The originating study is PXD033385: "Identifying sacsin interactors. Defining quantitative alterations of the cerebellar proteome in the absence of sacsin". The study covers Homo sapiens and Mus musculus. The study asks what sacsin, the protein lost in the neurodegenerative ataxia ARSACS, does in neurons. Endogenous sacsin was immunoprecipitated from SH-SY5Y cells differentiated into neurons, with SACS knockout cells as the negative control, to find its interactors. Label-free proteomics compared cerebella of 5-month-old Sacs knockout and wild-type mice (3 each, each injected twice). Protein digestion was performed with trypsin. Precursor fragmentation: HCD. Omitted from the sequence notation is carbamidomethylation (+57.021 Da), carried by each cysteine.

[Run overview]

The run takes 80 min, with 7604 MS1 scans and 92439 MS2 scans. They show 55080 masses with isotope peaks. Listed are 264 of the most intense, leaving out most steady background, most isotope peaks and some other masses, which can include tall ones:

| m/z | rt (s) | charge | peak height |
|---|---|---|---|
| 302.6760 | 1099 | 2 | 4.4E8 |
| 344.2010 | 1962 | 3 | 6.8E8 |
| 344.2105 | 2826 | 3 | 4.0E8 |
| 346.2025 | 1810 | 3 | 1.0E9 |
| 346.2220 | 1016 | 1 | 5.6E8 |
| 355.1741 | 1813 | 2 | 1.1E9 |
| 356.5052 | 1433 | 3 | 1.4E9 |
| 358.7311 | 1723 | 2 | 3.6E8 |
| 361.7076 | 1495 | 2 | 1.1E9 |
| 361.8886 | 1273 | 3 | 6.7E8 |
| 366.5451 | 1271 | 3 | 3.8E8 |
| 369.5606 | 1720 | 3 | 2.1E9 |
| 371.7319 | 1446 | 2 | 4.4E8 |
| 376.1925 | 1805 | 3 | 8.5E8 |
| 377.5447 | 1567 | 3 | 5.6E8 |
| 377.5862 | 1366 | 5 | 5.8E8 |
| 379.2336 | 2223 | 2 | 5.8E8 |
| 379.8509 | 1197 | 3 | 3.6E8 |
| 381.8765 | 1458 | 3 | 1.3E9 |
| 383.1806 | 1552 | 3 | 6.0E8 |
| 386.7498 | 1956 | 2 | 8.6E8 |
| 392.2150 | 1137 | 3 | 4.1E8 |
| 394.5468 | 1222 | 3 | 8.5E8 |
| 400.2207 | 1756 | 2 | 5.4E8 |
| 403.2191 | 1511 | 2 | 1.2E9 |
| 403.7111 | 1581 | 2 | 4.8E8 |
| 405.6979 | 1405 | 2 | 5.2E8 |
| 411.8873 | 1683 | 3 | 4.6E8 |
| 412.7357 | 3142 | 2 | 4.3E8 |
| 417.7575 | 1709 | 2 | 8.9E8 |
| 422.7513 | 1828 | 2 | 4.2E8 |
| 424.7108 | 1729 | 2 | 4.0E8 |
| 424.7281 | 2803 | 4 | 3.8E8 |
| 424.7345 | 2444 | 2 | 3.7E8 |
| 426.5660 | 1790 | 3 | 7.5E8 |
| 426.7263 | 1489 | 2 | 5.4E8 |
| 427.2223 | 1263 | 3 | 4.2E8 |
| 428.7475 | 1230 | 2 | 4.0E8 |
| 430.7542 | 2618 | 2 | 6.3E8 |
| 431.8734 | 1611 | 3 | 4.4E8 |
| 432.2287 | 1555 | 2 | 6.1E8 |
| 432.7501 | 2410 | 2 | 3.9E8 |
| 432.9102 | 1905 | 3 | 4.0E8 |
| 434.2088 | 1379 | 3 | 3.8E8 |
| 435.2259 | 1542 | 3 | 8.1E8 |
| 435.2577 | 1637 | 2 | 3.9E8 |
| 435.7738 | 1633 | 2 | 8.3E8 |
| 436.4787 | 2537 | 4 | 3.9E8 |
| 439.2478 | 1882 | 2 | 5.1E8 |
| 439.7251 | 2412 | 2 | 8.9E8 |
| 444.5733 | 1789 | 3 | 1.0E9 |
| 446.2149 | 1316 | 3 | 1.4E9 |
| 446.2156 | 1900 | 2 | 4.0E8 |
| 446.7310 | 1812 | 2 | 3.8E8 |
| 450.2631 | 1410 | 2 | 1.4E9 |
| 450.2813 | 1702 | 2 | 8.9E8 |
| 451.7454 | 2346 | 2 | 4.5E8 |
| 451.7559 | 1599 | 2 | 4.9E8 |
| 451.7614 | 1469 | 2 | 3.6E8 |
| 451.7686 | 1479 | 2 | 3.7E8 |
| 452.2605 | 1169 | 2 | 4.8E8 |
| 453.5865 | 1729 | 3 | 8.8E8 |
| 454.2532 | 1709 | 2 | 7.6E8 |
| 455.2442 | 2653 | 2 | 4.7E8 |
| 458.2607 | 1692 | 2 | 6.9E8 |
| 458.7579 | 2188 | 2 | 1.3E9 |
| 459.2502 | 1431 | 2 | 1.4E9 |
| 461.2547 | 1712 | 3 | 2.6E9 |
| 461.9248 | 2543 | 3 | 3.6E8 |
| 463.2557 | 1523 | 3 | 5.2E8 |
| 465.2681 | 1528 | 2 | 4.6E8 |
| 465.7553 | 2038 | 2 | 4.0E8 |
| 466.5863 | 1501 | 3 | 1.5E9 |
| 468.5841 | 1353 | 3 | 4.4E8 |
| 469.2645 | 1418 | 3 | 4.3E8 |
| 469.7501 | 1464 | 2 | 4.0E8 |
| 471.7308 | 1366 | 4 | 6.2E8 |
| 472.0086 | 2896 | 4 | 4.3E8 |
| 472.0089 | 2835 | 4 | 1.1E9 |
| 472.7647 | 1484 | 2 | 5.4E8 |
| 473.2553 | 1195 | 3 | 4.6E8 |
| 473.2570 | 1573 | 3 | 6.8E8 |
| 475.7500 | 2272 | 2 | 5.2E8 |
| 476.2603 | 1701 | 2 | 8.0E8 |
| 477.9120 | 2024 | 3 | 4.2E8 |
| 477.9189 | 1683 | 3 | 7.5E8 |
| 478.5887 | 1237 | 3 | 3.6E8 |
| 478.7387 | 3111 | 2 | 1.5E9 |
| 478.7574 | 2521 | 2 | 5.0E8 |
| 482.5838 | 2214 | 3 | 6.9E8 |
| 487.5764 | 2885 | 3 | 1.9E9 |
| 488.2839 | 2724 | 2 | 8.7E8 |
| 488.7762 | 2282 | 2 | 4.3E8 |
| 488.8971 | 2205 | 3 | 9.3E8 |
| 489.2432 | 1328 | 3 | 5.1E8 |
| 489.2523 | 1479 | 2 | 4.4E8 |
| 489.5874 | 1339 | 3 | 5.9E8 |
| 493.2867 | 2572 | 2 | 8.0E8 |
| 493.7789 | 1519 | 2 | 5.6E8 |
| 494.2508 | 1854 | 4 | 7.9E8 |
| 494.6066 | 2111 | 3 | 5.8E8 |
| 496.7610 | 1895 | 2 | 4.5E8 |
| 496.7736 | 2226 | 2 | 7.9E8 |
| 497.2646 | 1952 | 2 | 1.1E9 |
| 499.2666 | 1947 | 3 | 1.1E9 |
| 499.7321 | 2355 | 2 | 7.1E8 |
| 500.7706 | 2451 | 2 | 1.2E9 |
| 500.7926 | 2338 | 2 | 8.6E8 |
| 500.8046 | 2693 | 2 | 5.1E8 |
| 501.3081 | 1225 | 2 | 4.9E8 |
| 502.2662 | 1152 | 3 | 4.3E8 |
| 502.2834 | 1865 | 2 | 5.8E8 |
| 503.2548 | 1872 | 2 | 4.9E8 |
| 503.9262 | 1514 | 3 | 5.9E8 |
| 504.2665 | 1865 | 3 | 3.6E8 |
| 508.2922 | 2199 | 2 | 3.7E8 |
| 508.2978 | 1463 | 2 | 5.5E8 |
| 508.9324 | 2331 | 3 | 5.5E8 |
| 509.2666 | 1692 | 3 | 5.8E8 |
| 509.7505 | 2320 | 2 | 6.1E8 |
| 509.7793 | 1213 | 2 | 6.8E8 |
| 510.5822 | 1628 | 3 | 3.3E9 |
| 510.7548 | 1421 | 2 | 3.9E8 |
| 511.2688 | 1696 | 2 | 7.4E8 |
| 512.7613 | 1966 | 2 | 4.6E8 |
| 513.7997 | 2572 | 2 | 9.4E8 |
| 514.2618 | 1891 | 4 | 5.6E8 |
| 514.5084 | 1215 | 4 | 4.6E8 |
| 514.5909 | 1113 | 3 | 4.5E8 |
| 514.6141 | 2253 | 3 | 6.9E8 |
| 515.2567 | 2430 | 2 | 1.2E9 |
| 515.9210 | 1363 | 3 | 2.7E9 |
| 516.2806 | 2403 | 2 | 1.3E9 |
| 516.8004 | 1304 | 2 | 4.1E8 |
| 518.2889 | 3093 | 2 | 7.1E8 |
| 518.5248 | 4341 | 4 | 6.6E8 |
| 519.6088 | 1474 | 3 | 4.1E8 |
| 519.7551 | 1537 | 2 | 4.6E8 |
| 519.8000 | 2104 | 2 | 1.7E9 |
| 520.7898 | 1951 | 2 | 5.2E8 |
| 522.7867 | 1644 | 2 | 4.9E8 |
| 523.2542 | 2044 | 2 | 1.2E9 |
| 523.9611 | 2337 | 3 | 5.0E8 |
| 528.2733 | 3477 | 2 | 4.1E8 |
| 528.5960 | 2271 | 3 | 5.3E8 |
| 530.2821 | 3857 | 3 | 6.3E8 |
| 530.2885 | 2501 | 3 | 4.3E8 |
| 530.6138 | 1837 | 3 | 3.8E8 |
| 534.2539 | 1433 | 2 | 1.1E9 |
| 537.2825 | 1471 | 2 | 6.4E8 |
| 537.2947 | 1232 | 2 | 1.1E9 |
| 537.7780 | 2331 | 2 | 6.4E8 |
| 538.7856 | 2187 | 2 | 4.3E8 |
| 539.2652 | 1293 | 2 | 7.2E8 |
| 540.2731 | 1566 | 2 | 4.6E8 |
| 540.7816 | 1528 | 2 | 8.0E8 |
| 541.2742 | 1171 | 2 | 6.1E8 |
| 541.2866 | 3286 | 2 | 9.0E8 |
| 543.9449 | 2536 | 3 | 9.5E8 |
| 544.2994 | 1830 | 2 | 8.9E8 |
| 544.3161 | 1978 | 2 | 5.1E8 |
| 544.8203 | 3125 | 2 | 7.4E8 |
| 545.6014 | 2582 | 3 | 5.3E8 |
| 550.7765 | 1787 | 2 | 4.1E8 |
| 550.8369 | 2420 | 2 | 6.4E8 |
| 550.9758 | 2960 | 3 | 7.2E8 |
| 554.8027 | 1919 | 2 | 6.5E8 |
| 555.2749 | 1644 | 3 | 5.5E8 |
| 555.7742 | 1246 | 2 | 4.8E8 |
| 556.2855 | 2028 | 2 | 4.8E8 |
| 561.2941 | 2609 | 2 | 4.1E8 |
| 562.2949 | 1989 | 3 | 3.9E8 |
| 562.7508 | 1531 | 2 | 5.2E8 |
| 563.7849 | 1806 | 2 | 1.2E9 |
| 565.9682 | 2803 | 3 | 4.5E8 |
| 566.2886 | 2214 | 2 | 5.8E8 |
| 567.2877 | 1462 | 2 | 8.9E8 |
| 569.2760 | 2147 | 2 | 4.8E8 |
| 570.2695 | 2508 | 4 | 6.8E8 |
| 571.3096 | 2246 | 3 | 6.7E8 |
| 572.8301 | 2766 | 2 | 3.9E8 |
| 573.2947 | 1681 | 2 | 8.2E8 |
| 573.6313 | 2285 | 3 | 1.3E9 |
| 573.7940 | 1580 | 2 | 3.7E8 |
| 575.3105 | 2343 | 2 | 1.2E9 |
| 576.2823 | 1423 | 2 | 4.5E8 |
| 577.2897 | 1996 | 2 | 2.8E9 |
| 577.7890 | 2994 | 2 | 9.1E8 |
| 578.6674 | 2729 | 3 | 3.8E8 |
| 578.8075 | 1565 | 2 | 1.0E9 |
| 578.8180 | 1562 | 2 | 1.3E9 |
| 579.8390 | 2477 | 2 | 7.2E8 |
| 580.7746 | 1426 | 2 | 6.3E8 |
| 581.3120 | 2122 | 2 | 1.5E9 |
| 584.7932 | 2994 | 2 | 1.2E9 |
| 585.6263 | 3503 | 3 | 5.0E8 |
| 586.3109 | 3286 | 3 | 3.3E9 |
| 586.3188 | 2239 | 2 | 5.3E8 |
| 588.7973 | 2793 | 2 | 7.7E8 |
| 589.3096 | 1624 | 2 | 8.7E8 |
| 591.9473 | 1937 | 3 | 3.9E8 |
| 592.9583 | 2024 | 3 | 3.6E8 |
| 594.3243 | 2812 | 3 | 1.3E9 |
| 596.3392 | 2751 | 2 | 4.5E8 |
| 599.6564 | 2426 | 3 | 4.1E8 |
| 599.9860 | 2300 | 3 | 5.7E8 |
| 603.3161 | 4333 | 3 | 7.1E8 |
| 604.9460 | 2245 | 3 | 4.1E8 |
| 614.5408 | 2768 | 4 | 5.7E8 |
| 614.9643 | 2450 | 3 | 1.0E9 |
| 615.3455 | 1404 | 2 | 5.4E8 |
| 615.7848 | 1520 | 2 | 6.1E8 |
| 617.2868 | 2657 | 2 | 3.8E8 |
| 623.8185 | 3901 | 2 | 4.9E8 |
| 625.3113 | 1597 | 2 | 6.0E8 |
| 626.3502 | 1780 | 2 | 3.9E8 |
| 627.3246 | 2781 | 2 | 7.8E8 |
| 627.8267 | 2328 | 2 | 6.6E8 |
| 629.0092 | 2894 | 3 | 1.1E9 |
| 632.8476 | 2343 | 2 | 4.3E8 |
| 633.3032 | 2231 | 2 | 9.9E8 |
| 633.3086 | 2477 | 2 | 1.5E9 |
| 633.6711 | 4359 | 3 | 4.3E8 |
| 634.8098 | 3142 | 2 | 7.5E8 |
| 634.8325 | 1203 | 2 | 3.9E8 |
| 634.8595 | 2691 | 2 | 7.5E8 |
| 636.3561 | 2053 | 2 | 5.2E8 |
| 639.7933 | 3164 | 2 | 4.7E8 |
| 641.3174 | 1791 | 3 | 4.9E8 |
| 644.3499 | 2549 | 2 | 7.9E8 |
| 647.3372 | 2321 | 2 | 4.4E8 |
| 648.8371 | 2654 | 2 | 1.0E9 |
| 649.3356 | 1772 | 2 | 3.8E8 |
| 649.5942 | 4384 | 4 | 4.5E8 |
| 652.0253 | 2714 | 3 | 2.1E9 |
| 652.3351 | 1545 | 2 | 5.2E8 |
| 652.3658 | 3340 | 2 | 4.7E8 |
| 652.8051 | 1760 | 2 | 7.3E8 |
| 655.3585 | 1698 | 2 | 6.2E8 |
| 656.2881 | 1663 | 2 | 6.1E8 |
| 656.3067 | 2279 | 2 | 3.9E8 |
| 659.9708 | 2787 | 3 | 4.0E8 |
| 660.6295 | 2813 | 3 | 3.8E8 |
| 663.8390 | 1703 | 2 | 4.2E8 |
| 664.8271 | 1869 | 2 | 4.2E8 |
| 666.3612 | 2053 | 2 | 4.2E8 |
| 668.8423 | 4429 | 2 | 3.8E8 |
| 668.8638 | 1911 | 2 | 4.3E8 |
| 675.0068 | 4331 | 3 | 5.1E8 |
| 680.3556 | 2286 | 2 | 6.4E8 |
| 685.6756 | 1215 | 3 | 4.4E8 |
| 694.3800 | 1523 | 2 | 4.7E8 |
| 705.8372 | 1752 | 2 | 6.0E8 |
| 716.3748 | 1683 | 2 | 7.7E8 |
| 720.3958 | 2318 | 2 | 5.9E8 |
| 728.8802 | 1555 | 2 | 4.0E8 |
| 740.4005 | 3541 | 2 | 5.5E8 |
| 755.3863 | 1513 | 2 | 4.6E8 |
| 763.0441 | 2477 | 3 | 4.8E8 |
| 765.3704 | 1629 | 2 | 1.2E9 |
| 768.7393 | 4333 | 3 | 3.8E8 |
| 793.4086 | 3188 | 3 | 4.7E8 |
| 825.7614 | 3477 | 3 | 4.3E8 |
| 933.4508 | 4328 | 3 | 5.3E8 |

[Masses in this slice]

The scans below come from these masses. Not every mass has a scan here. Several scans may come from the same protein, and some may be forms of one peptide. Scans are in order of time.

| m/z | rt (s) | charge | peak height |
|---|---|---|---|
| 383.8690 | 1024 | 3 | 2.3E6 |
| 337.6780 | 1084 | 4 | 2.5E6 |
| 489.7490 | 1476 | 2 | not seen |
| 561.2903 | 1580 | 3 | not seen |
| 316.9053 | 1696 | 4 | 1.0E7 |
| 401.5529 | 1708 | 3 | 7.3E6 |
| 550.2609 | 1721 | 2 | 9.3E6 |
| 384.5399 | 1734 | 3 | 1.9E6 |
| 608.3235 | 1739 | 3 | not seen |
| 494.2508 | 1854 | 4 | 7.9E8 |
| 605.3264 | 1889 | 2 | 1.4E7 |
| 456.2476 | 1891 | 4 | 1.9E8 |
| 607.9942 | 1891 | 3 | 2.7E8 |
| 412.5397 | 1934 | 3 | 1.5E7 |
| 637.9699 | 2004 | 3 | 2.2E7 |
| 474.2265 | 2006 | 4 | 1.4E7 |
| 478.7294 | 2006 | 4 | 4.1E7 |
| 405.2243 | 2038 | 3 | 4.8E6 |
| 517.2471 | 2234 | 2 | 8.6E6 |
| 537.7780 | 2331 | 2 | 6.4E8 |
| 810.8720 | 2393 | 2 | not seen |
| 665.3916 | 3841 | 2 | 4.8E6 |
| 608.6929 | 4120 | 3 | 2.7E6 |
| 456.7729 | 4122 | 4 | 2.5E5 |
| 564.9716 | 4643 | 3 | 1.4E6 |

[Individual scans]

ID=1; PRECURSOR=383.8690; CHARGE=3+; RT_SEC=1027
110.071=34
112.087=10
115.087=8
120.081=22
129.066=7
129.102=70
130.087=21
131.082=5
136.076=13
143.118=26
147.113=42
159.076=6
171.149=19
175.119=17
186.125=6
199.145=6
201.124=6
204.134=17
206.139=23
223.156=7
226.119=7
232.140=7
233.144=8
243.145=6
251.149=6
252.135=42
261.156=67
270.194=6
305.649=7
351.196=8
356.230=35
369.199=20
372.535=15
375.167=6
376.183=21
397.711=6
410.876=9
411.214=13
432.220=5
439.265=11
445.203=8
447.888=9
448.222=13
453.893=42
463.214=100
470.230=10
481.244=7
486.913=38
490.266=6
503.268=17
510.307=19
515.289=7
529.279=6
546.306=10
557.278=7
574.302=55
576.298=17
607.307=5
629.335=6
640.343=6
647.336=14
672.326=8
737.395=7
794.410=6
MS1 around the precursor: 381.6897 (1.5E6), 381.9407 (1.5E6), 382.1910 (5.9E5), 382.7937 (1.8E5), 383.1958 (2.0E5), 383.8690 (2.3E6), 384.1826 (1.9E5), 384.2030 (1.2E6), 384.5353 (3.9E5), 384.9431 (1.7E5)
Interpreted peaks:
147.113	y1 +K
204.134	y2 +G
261.156	y3 +G
131.082	y3^2
376.183	y4 +D
463.214	y5 +S
576.298	y6 +L
647.336	y7 +A
243.145	b2 +KN
356.230	b3 +I
503.268	b4 +M[Oxidation]
252.135	b4^2
574.302	b5 +A
129.102	y1-H2O
130.087	y1-NH3
186.125	y2-H2O
445.203	y5-H2O
226.119	b2-NH3
439.265	b4-CH4SO
510.307	b5-CH4SO
557.278	b5-NH3
546.306	a5
201.124	internal LS
375.167	internal NIM[Oxidation]
Best match: KNIM[Oxidation]ALSDGGK (confidence 99%)
From: Calbindin (Calb1, P12658)

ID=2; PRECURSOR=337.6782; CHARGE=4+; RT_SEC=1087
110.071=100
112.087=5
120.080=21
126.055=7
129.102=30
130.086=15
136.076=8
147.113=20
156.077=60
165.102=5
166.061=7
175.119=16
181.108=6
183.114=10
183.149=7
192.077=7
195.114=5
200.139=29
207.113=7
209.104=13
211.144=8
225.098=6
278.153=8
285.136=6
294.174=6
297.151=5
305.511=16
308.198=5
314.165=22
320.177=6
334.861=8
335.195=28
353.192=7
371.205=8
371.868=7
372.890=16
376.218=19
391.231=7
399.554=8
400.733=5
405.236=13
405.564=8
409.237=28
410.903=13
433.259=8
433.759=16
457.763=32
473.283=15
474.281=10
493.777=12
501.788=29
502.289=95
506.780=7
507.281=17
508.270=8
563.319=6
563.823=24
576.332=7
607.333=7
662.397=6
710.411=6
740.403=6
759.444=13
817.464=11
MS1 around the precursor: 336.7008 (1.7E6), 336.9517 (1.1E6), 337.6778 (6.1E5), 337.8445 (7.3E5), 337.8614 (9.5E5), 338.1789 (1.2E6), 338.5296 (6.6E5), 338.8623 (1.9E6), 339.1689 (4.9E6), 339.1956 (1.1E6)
Interpreted peaks:
175.119	y1 +R
740.403	y6
371.868	y9^3 +HHV
207.113	a2
110.071	imm. H
112.087	imm. R-NH3
120.080	imm. F
Best match: SFHHVTHDLVR (confidence 99%)
From: Transformation/transcription domain-associated protein (TRRAP, Q9Y4A5, Homo sapiens)

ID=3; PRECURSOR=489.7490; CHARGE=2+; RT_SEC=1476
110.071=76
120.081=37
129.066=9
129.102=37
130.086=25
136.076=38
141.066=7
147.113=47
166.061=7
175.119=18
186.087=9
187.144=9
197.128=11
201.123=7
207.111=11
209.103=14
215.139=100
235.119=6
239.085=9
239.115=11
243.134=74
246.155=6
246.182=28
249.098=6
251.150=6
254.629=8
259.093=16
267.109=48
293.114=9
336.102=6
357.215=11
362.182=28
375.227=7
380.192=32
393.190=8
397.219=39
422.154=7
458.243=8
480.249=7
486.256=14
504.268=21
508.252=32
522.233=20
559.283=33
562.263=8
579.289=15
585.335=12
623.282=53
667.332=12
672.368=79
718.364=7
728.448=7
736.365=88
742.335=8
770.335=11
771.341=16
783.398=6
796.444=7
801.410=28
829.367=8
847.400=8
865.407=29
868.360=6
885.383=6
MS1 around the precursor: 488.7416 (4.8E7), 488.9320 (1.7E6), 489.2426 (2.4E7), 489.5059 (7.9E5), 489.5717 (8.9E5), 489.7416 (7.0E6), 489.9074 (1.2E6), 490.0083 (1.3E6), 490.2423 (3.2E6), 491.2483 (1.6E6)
Interpreted peaks:
175.119	y1 +R
246.155	y2 +A
393.190	y3 +M[Oxidation]
522.233	y4 +E
623.282	y5 +T
736.365	y6 +L
865.407	y7 +E
243.134	b2 +LE
559.283	y5-CH4SO
672.368	y6-CH4SO
801.410	y7-CH4SO
847.400	y7-H2O
215.139	a2
Best match: LELTEM[Oxidation]AR (confidence 99%)
From: Calbindin (Calb1, P12658)

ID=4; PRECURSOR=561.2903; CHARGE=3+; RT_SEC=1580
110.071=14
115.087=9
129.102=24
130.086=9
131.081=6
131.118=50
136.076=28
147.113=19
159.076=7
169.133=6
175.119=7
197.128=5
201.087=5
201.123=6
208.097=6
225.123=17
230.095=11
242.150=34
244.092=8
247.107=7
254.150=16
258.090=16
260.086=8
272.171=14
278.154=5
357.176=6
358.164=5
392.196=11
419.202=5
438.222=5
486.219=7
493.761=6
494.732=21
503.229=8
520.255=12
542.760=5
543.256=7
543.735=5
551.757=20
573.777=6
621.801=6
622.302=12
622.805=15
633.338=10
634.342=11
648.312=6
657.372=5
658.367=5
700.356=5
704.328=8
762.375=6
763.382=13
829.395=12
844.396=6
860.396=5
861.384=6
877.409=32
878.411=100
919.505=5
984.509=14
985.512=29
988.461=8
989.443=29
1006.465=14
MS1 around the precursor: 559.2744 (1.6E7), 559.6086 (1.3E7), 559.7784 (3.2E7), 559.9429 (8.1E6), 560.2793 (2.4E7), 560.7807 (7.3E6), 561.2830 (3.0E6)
Interpreted peaks:
147.113	y1 +K
763.382	y11^2
419.202	b6^2
129.102	y1-H2O
130.086	y1-NH3
110.071	imm. H
Best match: RWIHEDVERQWK (confidence 90%)
From: Calumenin (Calu, O35887)

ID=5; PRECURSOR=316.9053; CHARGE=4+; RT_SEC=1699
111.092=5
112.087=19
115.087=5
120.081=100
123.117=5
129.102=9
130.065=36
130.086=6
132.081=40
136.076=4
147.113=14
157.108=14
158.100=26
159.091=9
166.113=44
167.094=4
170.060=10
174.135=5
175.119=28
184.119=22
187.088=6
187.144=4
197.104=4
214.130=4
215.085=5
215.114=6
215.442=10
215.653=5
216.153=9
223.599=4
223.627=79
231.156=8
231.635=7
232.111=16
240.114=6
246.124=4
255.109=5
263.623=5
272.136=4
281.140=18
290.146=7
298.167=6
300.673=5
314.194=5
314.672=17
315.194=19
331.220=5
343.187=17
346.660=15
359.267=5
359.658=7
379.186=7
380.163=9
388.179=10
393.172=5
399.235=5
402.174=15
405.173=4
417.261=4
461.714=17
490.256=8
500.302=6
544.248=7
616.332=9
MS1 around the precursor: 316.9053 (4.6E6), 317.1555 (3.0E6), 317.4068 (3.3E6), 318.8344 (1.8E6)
Interpreted peaks:
175.119	y1 +R
331.220	y2 +R
166.113	y2^2
223.627	y3^2 +D
281.140	y4^2 +D
346.660	y5^2 +M
388.179	y6^2 +T[Dehydrated]
461.714	y7^2 +F
343.187	b2 +RW
490.256	b3 +F
157.108	y1-H2O
314.194	y2-NH3
215.114	y3-NH3^2
544.248	y4-NH3
272.136	y4-H2O^2
315.194	a2
187.088	internal T[Dehydrated]M-CO
215.085	internal T[Dehydrated]M
112.087	imm. R-NH3
120.081	imm. F
159.091	imm. W
Best match: RWFT[Dehydrated]MDDRR (confidence 90%)
From: ArfGAP with dual PH domains 1 (Adap1, E9PY16)

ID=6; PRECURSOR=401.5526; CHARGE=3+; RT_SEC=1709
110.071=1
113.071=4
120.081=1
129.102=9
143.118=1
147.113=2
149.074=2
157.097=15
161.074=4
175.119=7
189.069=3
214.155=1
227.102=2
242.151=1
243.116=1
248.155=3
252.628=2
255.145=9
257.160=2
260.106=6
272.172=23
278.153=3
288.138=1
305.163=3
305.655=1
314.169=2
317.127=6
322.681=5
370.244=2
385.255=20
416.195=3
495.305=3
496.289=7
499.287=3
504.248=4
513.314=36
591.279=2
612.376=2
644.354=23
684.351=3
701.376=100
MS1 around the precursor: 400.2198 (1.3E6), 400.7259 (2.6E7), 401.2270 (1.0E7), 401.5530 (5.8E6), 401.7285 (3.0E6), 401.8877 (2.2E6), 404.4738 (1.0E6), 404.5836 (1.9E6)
Interpreted peaks:
147.113	y1 +K
278.153	y2 +M
504.248	y4 +PE
252.628	y4^2
591.279	y5 +S
257.160	b3 +KAG
370.244	b4 +L
499.287	b5 +E
612.376	b6 +L
129.102	y1-H2O
120.081	b3-H2O^2
Best match: KAGLELSPEMK (confidence 90%)
From: Calbindin (Calb1, P12658)

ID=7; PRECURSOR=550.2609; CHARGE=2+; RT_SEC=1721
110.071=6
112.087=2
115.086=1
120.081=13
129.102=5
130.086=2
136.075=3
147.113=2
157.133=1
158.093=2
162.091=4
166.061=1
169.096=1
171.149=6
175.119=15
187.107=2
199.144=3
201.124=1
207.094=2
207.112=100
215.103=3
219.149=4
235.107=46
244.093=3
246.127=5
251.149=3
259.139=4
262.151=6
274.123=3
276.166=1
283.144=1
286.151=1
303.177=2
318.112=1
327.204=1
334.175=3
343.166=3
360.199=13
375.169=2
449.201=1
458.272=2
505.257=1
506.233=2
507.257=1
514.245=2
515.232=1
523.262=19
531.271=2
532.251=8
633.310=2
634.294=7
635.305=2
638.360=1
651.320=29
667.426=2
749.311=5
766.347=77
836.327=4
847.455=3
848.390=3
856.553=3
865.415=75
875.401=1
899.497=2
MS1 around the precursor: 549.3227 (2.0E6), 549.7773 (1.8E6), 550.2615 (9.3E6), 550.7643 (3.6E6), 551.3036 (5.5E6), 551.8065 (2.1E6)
Interpreted peaks:
175.119	y1 +R
303.177	y2 +Q
360.199	y3 +G
523.262	y4 +Y
651.320	y5 +Q
766.347	y6 +D
865.415	y7 +V
235.107	b2 +SF
334.175	b3 +V
449.201	b4 +D
158.093	y1-NH3
286.151	y2-NH3
506.233	y4-NH3
634.294	y5-NH3
848.390	y7-NH3
207.112	a2
187.107	internal VD-CO
215.103	internal VD
244.093	internal DQ
112.087	imm. R-NH3
120.081	imm. F
136.075	imm. Y
Best match: SFVDQYGQR (confidence 99%)
From: Calbindin (Calb1, P12658)

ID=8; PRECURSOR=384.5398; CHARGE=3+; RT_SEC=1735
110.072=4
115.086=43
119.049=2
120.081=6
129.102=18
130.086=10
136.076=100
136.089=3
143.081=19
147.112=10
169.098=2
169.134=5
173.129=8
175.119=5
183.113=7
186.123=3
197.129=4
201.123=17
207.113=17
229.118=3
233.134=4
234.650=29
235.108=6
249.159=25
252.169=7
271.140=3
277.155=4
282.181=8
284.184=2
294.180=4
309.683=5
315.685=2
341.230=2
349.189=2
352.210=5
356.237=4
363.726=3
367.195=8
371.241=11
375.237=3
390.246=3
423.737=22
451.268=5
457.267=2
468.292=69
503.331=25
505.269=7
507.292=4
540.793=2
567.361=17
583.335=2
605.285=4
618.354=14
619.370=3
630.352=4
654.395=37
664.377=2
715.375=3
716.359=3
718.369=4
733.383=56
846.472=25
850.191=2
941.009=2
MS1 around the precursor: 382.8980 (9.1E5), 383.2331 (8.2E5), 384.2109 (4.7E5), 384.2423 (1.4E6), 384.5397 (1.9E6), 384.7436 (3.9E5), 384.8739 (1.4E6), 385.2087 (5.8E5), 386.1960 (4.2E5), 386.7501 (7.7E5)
Interpreted peaks:
147.112	y1 +K
390.246	y3 +RS
503.331	y4 +L
252.169	y4^2
618.354	y5 +D
309.683	y5^2
733.383	y6 +D
367.195	y6^2
846.472	y7 +L
423.737	y7^2
505.269	y8^2 +Y
540.793	y9^2 +A
143.081	b2 +AA
129.102	y1-H2O
130.086	y1-NH3
715.375	y6-H2O
716.359	y6-NH3
115.086	a2
201.123	internal LD-CO
207.113	internal AY-CO
229.118	internal LD
235.108	internal AY
249.159	internal YL-CO
277.155	internal YL
136.076	imm. Y
Best match: AAYLDDLRSK (confidence 99%)
From: Geranylgeranyl transferase type-2 subunit alpha (Rabggta, Q9JHK4)

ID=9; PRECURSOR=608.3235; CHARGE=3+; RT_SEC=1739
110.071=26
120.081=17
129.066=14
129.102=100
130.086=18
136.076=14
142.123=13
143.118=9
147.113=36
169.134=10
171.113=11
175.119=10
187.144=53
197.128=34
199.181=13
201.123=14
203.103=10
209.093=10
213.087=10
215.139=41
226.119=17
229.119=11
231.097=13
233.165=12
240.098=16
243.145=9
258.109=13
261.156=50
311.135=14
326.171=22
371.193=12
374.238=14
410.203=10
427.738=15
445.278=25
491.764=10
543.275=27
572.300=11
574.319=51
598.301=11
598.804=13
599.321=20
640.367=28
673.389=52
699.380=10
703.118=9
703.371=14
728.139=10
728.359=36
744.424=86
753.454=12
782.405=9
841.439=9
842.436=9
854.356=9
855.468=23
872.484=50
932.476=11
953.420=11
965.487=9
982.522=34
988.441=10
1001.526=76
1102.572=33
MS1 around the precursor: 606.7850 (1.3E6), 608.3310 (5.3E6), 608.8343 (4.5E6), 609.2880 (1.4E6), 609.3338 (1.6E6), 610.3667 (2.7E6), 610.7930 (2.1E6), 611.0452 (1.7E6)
Interpreted peaks:
147.113	y1 +K
640.367	y5
753.454	y6 +I
982.522	y8 +NN[Deamidated]
491.764	y8^2
243.145	b2 +NK
728.359	b6
841.439	b7 +I
129.102	y1-H2O
130.086	y1-NH3
261.156	y4-H2O^2
965.487	y8-NH3
782.405	y13-NH3^2
226.119	b2-NH3
371.193	internal QEL
136.076	imm. Y
842.436	b7 iso1
Best match: NKQELDINN[Deamidated]ITTYKK (confidence 60%); NKQELDIN[Deamidated]NITTYKK (confidence 30%)
The site of the modification is ambiguous.
From: Calbindin (Calb1, P12658)

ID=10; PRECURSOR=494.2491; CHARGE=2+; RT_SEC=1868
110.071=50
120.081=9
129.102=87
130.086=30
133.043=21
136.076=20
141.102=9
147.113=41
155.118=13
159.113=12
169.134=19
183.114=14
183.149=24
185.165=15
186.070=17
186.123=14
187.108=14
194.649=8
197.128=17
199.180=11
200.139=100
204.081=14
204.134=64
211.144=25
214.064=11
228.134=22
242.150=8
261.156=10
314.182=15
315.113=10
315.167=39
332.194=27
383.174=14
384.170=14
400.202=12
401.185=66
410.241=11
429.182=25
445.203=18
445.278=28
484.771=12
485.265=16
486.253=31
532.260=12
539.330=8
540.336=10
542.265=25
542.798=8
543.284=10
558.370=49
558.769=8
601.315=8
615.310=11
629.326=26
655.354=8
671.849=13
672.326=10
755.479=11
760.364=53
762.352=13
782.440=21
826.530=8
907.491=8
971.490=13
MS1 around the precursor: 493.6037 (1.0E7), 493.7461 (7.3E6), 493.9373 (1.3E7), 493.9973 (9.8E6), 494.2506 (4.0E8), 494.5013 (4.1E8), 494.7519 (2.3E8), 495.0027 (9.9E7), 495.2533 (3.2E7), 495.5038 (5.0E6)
Relative to scan 1, the neutral mass is about 162.10 Da lighter. Recurring here: scan 1's y1, y2 and y3.
Interpreted peaks:
147.113	y1 +K
204.134	y2 +G
261.156	y3 +G
445.203	y5 +S[Dehydrated]D
629.326	y7 +AL
315.167	y7^2
760.364	y8 +M
228.134	b2 +NI
129.102	y1-H2O
130.086	y1-NH3
186.123	y2-H2O
187.108	y2-NH3
200.139	a2
Best match: NIMALS[Dehydrated]DGGK (confidence 50%); NIMALSD[Dehydrated]GGK (confidence 40%)
The site of the modification is ambiguous.
From: Calbindin (Calb1, P12658)

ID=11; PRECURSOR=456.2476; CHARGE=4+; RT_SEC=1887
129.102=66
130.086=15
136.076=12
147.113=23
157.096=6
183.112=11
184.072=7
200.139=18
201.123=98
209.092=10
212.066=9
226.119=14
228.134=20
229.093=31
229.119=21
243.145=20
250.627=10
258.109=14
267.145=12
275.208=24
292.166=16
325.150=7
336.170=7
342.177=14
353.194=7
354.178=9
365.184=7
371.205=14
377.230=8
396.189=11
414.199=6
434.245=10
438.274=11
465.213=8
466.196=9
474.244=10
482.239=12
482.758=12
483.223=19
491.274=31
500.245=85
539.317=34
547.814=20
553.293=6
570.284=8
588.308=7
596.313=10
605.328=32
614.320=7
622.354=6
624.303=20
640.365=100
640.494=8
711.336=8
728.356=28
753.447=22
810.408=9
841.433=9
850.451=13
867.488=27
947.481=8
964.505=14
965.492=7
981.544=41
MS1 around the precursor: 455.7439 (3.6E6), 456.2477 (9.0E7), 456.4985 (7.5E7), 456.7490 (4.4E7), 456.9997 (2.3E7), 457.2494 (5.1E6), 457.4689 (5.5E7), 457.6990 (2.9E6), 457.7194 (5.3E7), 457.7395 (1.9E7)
Interpreted peaks:
147.113	y1 +K
275.208	y2 +K
438.274	y3 +Y
539.317	y4 +T
640.365	y5 +T
753.447	y6 +I
377.230	y6^2
867.488	y7 +N
434.245	y7^2
981.544	y8 +N
491.274	y8^2
547.814	y9^2 +I
605.328	y10^2 +D
243.145	b2 +NK
371.205	b3 +Q
500.245	b4 +E
250.627	b4^2
728.356	b6 +LD
841.433	b7 +I
129.102	y1-H2O
130.086	y1-NH3
622.354	y5-H2O
964.505	y8-NH3
482.758	y8-NH3^2
226.119	b2-NH3
353.194	b3-H2O
354.178	b3-NH3
482.239	b4-H2O
483.223	b4-NH3
596.313	b5-NH3
711.336	b6-NH3
200.139	internal IN-CO
201.123	internal LD-CO
228.134	internal IN
229.093	internal NN
229.119	internal LD
258.109	internal QE
292.166	internal YK
342.177	internal INN
136.076	imm. Y
Best match: NKQELDINNITTYKK (confidence 99%)
From: Calbindin (Calb1, P12658)

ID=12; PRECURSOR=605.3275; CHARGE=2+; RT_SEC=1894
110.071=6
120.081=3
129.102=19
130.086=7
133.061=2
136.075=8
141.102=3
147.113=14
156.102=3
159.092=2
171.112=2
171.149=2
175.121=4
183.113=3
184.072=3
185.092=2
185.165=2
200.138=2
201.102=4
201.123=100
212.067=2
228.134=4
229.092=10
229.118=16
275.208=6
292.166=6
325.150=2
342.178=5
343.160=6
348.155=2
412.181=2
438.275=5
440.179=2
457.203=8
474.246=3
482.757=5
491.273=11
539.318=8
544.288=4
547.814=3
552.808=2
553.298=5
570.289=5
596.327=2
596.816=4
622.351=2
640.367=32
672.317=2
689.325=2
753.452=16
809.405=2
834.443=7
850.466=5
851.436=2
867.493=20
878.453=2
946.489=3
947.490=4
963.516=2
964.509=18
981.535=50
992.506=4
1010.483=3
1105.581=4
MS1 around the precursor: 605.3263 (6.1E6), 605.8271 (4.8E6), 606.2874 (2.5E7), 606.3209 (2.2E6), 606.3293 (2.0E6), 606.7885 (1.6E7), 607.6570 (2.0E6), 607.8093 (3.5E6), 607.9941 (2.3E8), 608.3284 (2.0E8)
Against scan 11, the neutral mass is about 612.32 Da lighter. Shared peaks include scan 11's y3, y4, y5, y6, y7, y8, y8^2 and y9^2. Moved by the same mass: scan 11's b7 to 229.118 (b2 here).
Interpreted peaks:
147.113	y1 +K
275.208	y2 +K
438.275	y3 +Y
539.318	y4 +T
640.367	y5 +T
753.452	y6 +I
867.493	y7 +N
981.535	y8 +N
491.273	y8^2
547.814	y9^2 +I
229.118	b2 +DI
343.160	b3 +N
457.203	b4 +N
570.289	b5 +I
129.102	y1-H2O
130.086	y1-NH3
622.351	y5-H2O
850.466	y7-NH3
964.509	y8-NH3
482.757	y8-NH3^2
325.150	b3-H2O
440.179	b4-NH3
201.123	a2
596.327	parent-H2O^2
596.816	parent-NH3^2
200.138	internal IN-CO
228.134	internal IN
229.092	internal NN
292.166	internal YK
342.178	internal INN
136.075	imm. Y
Best match: DINNITTYKK (confidence 99%)
From: Calbindin (Calb1, P12658)

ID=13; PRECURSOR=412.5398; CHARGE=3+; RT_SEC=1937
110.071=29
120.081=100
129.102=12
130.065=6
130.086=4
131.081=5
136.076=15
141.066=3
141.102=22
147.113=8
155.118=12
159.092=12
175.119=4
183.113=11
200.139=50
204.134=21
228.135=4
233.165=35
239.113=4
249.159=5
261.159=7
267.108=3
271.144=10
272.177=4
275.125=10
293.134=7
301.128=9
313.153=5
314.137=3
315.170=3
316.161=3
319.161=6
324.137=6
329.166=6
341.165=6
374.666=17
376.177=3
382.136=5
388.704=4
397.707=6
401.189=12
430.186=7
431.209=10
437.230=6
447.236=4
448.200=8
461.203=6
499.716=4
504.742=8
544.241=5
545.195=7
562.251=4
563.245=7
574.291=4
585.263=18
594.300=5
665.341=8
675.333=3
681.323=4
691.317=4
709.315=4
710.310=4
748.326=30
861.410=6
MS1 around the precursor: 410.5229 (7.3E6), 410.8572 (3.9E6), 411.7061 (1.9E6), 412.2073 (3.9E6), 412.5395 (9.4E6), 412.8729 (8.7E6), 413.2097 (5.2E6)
Interpreted peaks:
147.113	y1 +K
204.134	y2 +G
319.161	y3 +D
448.200	y4 +E
585.263	y5 +H
293.134	y5^2
748.326	y6 +Y
374.666	y6^2
861.410	y7 +I
431.209	y7^2
504.742	y8^2 +F
228.135	b2 +NI
129.102	y1-H2O
130.086	y1-NH3
200.139	a2
233.165	internal IF-CO
239.113	internal HE-CO
261.159	internal IF
267.108	internal HE
301.128	internal YH
382.136	internal HED
545.195	internal YHED
110.071	imm. H
120.081	imm. F
136.076	imm. Y
Best match: NIFIYHEDGK (confidence 99%)
From: ArfGAP with dual PH domains 1 (Adap1, E9PY16)

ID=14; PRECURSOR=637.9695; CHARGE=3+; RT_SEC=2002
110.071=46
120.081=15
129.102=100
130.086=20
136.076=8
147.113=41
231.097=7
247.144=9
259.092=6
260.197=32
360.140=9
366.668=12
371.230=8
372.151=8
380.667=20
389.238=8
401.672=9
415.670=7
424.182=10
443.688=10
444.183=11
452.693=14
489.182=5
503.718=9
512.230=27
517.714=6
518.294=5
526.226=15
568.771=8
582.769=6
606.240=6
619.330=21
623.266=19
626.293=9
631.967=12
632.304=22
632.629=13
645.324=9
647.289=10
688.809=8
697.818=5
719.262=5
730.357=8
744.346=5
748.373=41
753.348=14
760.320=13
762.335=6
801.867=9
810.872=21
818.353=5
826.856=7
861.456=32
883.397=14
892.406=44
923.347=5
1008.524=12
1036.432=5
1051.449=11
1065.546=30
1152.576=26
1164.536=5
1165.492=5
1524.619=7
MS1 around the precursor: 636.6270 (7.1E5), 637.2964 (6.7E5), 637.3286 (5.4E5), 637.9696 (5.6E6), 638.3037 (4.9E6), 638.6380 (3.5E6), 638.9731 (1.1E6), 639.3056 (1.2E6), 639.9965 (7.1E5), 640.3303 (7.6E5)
Interpreted peaks:
147.113	y1 +K
260.197	y2 +L
389.238	y3 +E
619.330	y5 +TE
748.373	y6 +E
861.456	y7 +I
1008.524	y8 +F
1065.546	y9 +G
1152.576	y10 +S
645.324	y11^2 +H
810.872	y14^2 +DTD
892.406	y15^2 +Y
623.266	b5
760.320	b6 +H
380.667	b6^2
424.182	b7^2 +S
452.693	b8^2 +G
1051.449	b9 +F
526.226	b9^2
1164.536	b10 +I
582.769	b10^2
647.289	b11^2 +E
697.818	b12^2 +T
762.335	b13^2 +E
826.856	b14^2 +E
883.397	b15^2 +L
129.102	y1-H2O
130.086	y1-NH3
371.230	y3-H2O
730.357	y6-H2O
744.346	y13-H2O^2
801.867	y14-H2O^2
606.240	b5-NH3
372.151	b6-NH3^2
415.670	b7-NH3^2
443.688	b8-H2O^2
444.183	b8-NH3^2
517.714	b9-NH3^2
688.809	b12-H2O^2
631.967	parent-H2O^3
231.097	internal ET
259.092	internal EE
360.140	internal ETE
489.182	internal ETEE
110.071	imm. H
120.081	imm. F
136.076	imm. Y
632.304	parent-H2O^3 iso1
Best match: KYDTDHSGFIETEELK (confidence 99%)
From: Calbindin (Calb1, P12658)

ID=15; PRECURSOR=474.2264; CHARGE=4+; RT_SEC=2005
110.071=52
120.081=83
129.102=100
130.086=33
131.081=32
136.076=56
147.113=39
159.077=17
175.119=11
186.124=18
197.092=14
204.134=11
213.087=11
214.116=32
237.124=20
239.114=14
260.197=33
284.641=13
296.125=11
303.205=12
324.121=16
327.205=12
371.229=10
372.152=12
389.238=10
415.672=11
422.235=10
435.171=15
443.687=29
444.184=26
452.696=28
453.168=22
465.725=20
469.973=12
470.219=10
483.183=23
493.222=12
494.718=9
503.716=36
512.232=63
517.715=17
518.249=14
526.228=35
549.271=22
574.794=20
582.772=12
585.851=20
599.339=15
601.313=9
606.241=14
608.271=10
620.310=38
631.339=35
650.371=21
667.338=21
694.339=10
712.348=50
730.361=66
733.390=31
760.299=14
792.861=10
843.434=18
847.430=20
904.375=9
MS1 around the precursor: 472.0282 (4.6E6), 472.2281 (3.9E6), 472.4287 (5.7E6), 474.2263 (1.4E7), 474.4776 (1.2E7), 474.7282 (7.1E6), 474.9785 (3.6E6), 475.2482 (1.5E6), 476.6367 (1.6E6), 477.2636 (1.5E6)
Interpreted peaks:
147.113	y1 +K
260.197	y2 +L
389.238	y3 +E
601.313	y5 +T[Dehydrated]E
730.361	y6 +E
843.434	y7 +I
904.375	b8
452.696	b8^2
526.228	b9^2 +F
582.772	b10^2 +I
129.102	y1-H2O
130.086	y1-NH3
371.229	y3-H2O
712.348	y6-H2O
792.861	y14-H2O^2
606.241	b5-NH3
372.152	b6-NH3^2
415.672	b7-NH3^2
443.687	b8-H2O^2
444.184	b8-NH3^2
517.715	b9-NH3^2
469.973	parent-NH3^4
213.087	internal ET[Dehydrated]
110.071	imm. H
120.081	imm. F
136.076	imm. Y
470.219	parent-NH3^4 iso1
Best match: KYDTDHSGFIET[Dehydrated]EELK (confidence 25%); KYDTDHSGFIETE[Dehydrated]ELK (confidence 10%)
The site of the modification is ambiguous.
From: Calbindin (Calb1, P12658), if the peptide is right

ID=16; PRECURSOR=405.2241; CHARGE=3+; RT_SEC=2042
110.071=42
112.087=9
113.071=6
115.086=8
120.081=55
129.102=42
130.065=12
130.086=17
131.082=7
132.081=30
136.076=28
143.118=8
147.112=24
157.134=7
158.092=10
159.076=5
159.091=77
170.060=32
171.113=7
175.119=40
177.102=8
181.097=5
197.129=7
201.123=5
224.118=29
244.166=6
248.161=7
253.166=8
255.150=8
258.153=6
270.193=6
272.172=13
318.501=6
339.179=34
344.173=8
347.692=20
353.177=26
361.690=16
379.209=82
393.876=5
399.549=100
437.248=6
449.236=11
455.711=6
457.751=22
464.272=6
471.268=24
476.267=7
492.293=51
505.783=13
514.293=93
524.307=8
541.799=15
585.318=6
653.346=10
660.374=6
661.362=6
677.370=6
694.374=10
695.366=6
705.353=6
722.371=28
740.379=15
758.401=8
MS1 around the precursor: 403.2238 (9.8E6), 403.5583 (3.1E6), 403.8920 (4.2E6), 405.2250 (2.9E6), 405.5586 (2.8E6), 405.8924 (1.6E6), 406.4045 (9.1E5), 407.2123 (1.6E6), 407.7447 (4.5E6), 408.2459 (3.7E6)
Interpreted peaks:
175.119	y1 +R
379.209	y3 +GF
492.293	y4 +L
758.401	y6 +EH
457.751	y7^2 +R
514.293	y8^2 +L
585.318	b4
722.371	b5 +H
361.690	b5^2
158.092	y1-NH3
740.379	y6-H2O
449.236	y7-NH3^2
505.783	y8-NH3^2
705.353	b5-NH3
353.177	b5-NH3^2
694.374	a5
399.549	parent-NH3^3
143.118	internal LG-CO
171.113	internal LG
270.193	internal LR
110.071	imm. H
112.087	imm. R-NH3
120.081	imm. F
159.091	imm. W
Best match: WLREHLGFR (confidence 99%)
From: Src homology 2 domain containing F (Shf, A2AQ87)

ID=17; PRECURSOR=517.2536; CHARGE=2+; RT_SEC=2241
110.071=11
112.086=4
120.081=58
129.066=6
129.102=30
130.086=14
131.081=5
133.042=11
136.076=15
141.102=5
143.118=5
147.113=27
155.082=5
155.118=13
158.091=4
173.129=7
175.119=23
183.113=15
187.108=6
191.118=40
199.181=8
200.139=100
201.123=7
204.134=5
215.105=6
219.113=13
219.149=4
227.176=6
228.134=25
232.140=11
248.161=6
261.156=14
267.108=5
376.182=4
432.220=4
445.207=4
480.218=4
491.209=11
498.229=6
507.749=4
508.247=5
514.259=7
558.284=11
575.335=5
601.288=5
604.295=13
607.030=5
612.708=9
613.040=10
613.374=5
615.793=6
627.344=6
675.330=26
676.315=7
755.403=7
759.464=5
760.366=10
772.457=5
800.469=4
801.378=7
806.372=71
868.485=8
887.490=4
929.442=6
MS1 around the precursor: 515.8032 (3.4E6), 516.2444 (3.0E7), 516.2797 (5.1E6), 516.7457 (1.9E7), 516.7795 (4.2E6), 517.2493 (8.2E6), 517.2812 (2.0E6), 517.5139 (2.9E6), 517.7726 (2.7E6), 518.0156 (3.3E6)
Compared with scan 1, the neutral mass is about 116.09 Da lighter. Recurring here: scan 1's y1, y2, y3 and y4.
Interpreted peaks:
147.113	y1 +K
204.134	y2 +G
261.156	y3 +G
376.182	y4 +D
491.209	y5 +S[Formyl]
604.295	y6 +L
675.330	y7 +A
806.372	y8 +M
228.134	b2 +NI
129.102	y1-H2O
130.086	y1-NH3
187.108	y2-NH3
200.139	a2
508.247	parent-H2O^2
Best match: NIMALS[Formyl]DGGK (confidence 90%)
From: Calbindin (Calb1, P12658)

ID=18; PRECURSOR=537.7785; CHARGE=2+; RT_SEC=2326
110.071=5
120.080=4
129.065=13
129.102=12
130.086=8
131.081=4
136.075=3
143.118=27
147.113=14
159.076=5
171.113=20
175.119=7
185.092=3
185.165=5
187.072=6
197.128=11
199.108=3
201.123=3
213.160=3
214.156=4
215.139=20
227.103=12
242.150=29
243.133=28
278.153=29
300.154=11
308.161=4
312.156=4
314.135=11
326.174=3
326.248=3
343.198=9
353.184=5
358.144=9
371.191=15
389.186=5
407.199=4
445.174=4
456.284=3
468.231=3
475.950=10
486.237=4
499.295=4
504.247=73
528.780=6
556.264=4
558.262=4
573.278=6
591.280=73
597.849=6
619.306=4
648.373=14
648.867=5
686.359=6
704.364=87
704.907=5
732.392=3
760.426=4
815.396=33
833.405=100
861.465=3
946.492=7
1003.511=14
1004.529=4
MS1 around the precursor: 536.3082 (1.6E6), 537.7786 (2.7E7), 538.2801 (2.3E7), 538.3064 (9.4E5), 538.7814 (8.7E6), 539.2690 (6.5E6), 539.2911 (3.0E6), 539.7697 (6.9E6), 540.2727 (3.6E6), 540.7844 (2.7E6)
Against scan 6, the neutral mass is about 128.09 Da lighter. The peaks in common include that scan's y1, y2, y4 and y5. Shifted by that mass: that scan's b3 to 129.065 (b2 here), b4 to 242.150 (b3 here), b5 to 371.191 (b4 here).
Interpreted peaks:
147.113	y1 +K
278.153	y2 +M
407.199	y3 +E
504.247	y4 +P
591.280	y5 +S
704.364	y6 +L
833.405	y7 +E
946.492	y8 +L
1003.511	y9 +G
129.065	b2 +AG
242.150	b3 +L
371.191	b4 +E
129.102	y1-H2O
130.086	y1-NH3
389.186	y3-H2O
486.237	y4-H2O
686.359	y6-H2O
815.396	y7-H2O
353.184	b4-H2O
214.156	a3
343.198	a4
143.118	internal GL-CO
171.113	internal GL
185.092	internal SP
199.108	internal PE-CO
201.123	internal LS
215.139	internal LE-CO
227.103	internal PE
243.133	internal LE
300.154	internal GLE
314.135	internal SPE
358.144	internal PEM
445.174	internal SPEM
Best match: AGLELSPEMK (confidence 99%)
From: Calbindin (Calb1, P12658)

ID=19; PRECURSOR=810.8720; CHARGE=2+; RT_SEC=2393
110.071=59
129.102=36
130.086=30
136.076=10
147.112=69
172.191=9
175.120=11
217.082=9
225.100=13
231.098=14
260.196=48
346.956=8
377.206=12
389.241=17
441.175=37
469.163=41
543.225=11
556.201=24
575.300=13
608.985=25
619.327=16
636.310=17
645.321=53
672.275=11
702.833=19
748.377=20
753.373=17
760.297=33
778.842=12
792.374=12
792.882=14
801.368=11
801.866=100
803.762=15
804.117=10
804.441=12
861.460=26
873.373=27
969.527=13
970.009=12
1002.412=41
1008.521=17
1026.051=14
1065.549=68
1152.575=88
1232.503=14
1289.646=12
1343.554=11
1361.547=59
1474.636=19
Against scan 14, this peptide measures about 291.16 Da lighter. The peaks in common include that scan's y3, y5, y6, y7, y8, y9, y10 and y11^2. Moved by the same mass: that scan's b6 to 469.163 (b4 here), b9 to 760.297 (b7 here), b10 to 873.373 (b8 here).
Interpreted peaks:
147.112	y1 +K
260.196	y2 +L
389.241	y3 +E
619.327	y5 +TE
748.377	y6 +E
861.460	y7 +I
1008.521	y8 +F
1065.549	y9 +G
1152.575	y10 +S
1289.646	y11 +H
645.321	y11^2
702.833	y12^2 +D
753.373	y13^2 +T
217.082	b2 +DT
469.163	b4 +DH
556.201	b5 +S
760.297	b7 +GF
873.373	b8 +I
1002.412	b9 +E
1232.503	b11 +TE
1361.547	b12 +E
1474.636	b13 +L
129.102	y1-H2O
130.086	y1-NH3
636.310	y11-H2O^2
543.225	b10-H2O^2
1343.554	b12-H2O
672.275	b12-H2O^2
441.175	a4
801.866	parent-H2O^2
225.100	internal HS
231.098	internal ET
110.071	imm. H
Best match: DTDHSGFIETEELK (confidence 99%)
From: Calbindin (Calb1, P12658)

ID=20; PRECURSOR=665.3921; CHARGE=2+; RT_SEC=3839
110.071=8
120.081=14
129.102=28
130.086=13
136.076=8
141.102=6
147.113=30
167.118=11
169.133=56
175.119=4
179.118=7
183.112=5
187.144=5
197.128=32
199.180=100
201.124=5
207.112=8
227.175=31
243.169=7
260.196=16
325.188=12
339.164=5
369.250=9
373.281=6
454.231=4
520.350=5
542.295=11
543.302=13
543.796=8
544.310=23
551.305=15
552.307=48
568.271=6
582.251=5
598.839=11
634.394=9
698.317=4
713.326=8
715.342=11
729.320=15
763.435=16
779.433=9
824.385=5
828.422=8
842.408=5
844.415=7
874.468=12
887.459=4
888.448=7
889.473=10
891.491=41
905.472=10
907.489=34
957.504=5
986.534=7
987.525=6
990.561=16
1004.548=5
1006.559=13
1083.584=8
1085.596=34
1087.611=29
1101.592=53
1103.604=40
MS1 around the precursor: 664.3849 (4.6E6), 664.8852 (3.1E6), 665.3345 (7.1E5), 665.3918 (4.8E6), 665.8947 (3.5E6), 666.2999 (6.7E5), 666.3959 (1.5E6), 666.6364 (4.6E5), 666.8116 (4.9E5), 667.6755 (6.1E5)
Interpreted peaks:
147.113	y1 +K
260.196	y2 +L
373.281	y3 +L
520.350	y4 +F
634.394	y5 +N
763.435	y6 +E
891.491	y7 +Q
990.561	y8 +V
1103.604	y9 +P[Oxidation]
552.307	y9^2
227.175	b2 +LL
957.504	b8
129.102	y1-H2O
130.086	y1-NH3
243.169	y2-NH3
874.468	y7-NH3
1085.596	y9-H2O
543.302	y9-H2O^2
543.796	y9-NH3^2
199.180	a2
120.081	imm. F
Best match: LLP[Oxidation]VQENFLLK (confidence 75%)
From: Calbindin (Calb1, P12658) (or a close relative), if the peptide is right

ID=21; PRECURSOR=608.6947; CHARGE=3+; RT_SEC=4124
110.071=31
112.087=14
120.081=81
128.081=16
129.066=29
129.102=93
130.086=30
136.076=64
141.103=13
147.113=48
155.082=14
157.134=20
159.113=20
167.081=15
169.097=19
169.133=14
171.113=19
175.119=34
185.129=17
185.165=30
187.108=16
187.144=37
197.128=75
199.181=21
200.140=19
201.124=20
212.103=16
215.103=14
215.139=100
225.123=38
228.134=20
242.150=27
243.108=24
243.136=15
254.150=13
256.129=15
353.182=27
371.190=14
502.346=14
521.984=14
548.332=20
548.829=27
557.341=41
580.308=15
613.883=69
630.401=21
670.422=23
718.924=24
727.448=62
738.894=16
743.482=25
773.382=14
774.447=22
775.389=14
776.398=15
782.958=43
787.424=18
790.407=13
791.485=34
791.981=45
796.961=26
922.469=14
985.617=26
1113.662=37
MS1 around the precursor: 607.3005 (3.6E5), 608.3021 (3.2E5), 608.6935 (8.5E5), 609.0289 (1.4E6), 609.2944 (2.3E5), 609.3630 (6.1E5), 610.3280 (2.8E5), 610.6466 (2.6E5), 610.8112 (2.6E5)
Interpreted peaks:
147.113	y1 +K
502.346	y4 +ARK
630.401	y5 +Q
743.482	y6 +L
985.617	y8 +EL
1113.662	y9 +Q
557.341	y9^2
613.883	y10^2 +I
670.422	y11^2 +L
727.448	y12^2 +N
791.485	y13^2 +Q
243.136	b2 +EL
371.190	b3 +Q
129.102	y1-H2O
130.086	y1-NH3
548.332	y9-H2O^2
548.829	y9-NH3^2
718.924	y12-NH3^2
782.958	y13-NH3^2
225.123	b2-H2O
353.182	b3-H2O
580.308	b5-H2O
215.139	a2
200.140	internal NL-CO
228.134	internal NL
242.150	internal LQ
243.108	internal QN
112.087	imm. R-NH3
791.981	y13^2 iso1
Best match: ELQNLIQELLQARKK (confidence 99%)
From: Calbindin (Calb1, P12658)

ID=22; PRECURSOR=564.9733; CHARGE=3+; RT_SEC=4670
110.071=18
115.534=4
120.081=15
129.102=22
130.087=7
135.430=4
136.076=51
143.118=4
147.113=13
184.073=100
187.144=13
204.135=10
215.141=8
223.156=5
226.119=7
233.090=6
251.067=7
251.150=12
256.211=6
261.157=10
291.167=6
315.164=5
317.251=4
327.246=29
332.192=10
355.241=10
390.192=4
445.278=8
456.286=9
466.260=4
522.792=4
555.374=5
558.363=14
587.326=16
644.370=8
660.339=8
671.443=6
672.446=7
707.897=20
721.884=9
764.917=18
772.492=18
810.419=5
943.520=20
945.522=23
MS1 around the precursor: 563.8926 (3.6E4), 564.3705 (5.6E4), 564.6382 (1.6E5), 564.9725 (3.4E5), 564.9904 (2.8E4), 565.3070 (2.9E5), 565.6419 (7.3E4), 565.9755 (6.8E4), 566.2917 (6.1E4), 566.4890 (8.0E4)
Interpreted peaks: no ion series assigned
Best match: no reliable match

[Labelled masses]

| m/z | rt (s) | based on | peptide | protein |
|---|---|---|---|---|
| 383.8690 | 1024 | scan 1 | KNIM[Oxidation]ALSDGGK | Calb1 |
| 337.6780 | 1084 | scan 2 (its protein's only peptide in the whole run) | SFHHVTHDLVR | TRRAP (rests on one peptide) |
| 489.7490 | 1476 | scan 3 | LELTEM[Oxidation]AR | Calb1 |
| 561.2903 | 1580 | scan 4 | RWIHEDVERQWK | Calu |
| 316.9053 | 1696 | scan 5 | RWFT[Dehydrated]MDDRR | Adap1 |
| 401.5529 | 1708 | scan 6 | KAGLELSPEMK | Calb1 |
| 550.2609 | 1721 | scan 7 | SFVDQYGQR | Calb1 |
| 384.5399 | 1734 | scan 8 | AAYLDDLRSK | Rabggta |
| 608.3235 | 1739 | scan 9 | NKQELDINN[Deamidated]ITTYKK (site uncertain) | Calb1 |
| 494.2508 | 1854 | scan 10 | NIMALS[Dehydrated]DGGK (site uncertain) | Calb1 |
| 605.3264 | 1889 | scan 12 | DINNITTYKK | Calb1 |
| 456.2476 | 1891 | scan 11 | NKQELDINNITTYKK | Calb1 |
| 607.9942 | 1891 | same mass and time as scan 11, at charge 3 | NKQELDINNITTYKK | Calb1 |
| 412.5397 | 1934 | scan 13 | NIFIYHEDGK | Adap1 |
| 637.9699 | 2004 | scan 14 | KYDTDHSGFIETEELK | Calb1 |
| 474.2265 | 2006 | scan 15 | KYDTDHSGFIET[Dehydrated]EELK (only a guess) | Calb1, if the peptide is right |
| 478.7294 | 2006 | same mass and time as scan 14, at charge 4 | KYDTDHSGFIETEELK | Calb1 |
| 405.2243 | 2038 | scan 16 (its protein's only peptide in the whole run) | WLREHLGFR | Shf (rests on one peptide) |
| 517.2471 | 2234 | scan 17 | NIMALS[Formyl]DGGK | Calb1 |
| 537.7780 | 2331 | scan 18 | AGLELSPEMK | Calb1 |
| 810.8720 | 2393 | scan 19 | DTDHSGFIETEELK | Calb1 |
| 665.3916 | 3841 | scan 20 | LLP[Oxidation]VQENFLLK (uncertain) | Calb1 (or a close relative), if the peptide is right |
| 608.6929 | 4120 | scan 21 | ELQNLIQELLQARKK | Calb1 |
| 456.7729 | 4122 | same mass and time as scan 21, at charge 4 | ELQNLIQELLQARKK | Calb1 |
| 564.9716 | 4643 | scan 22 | unassigned | - |

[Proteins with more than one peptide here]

- Scans 1, 3, 6, 7, 9, 10, 11, 12, 14, 17, 18, 19 and 21: 11 peptides of Calbindin (Calb1, P12658). These scans cover residues 35-68, 109-124, 162-169 and 222-246 of its 261 residues. Scans 15 and 20 may belong here too.
- Scans 5 and 13: 2 peptides of ArfGAP with dual PH domains 1 (Adap1, E9PY16). These scans cover residues 207-216 and 273-281 of its 374 residues.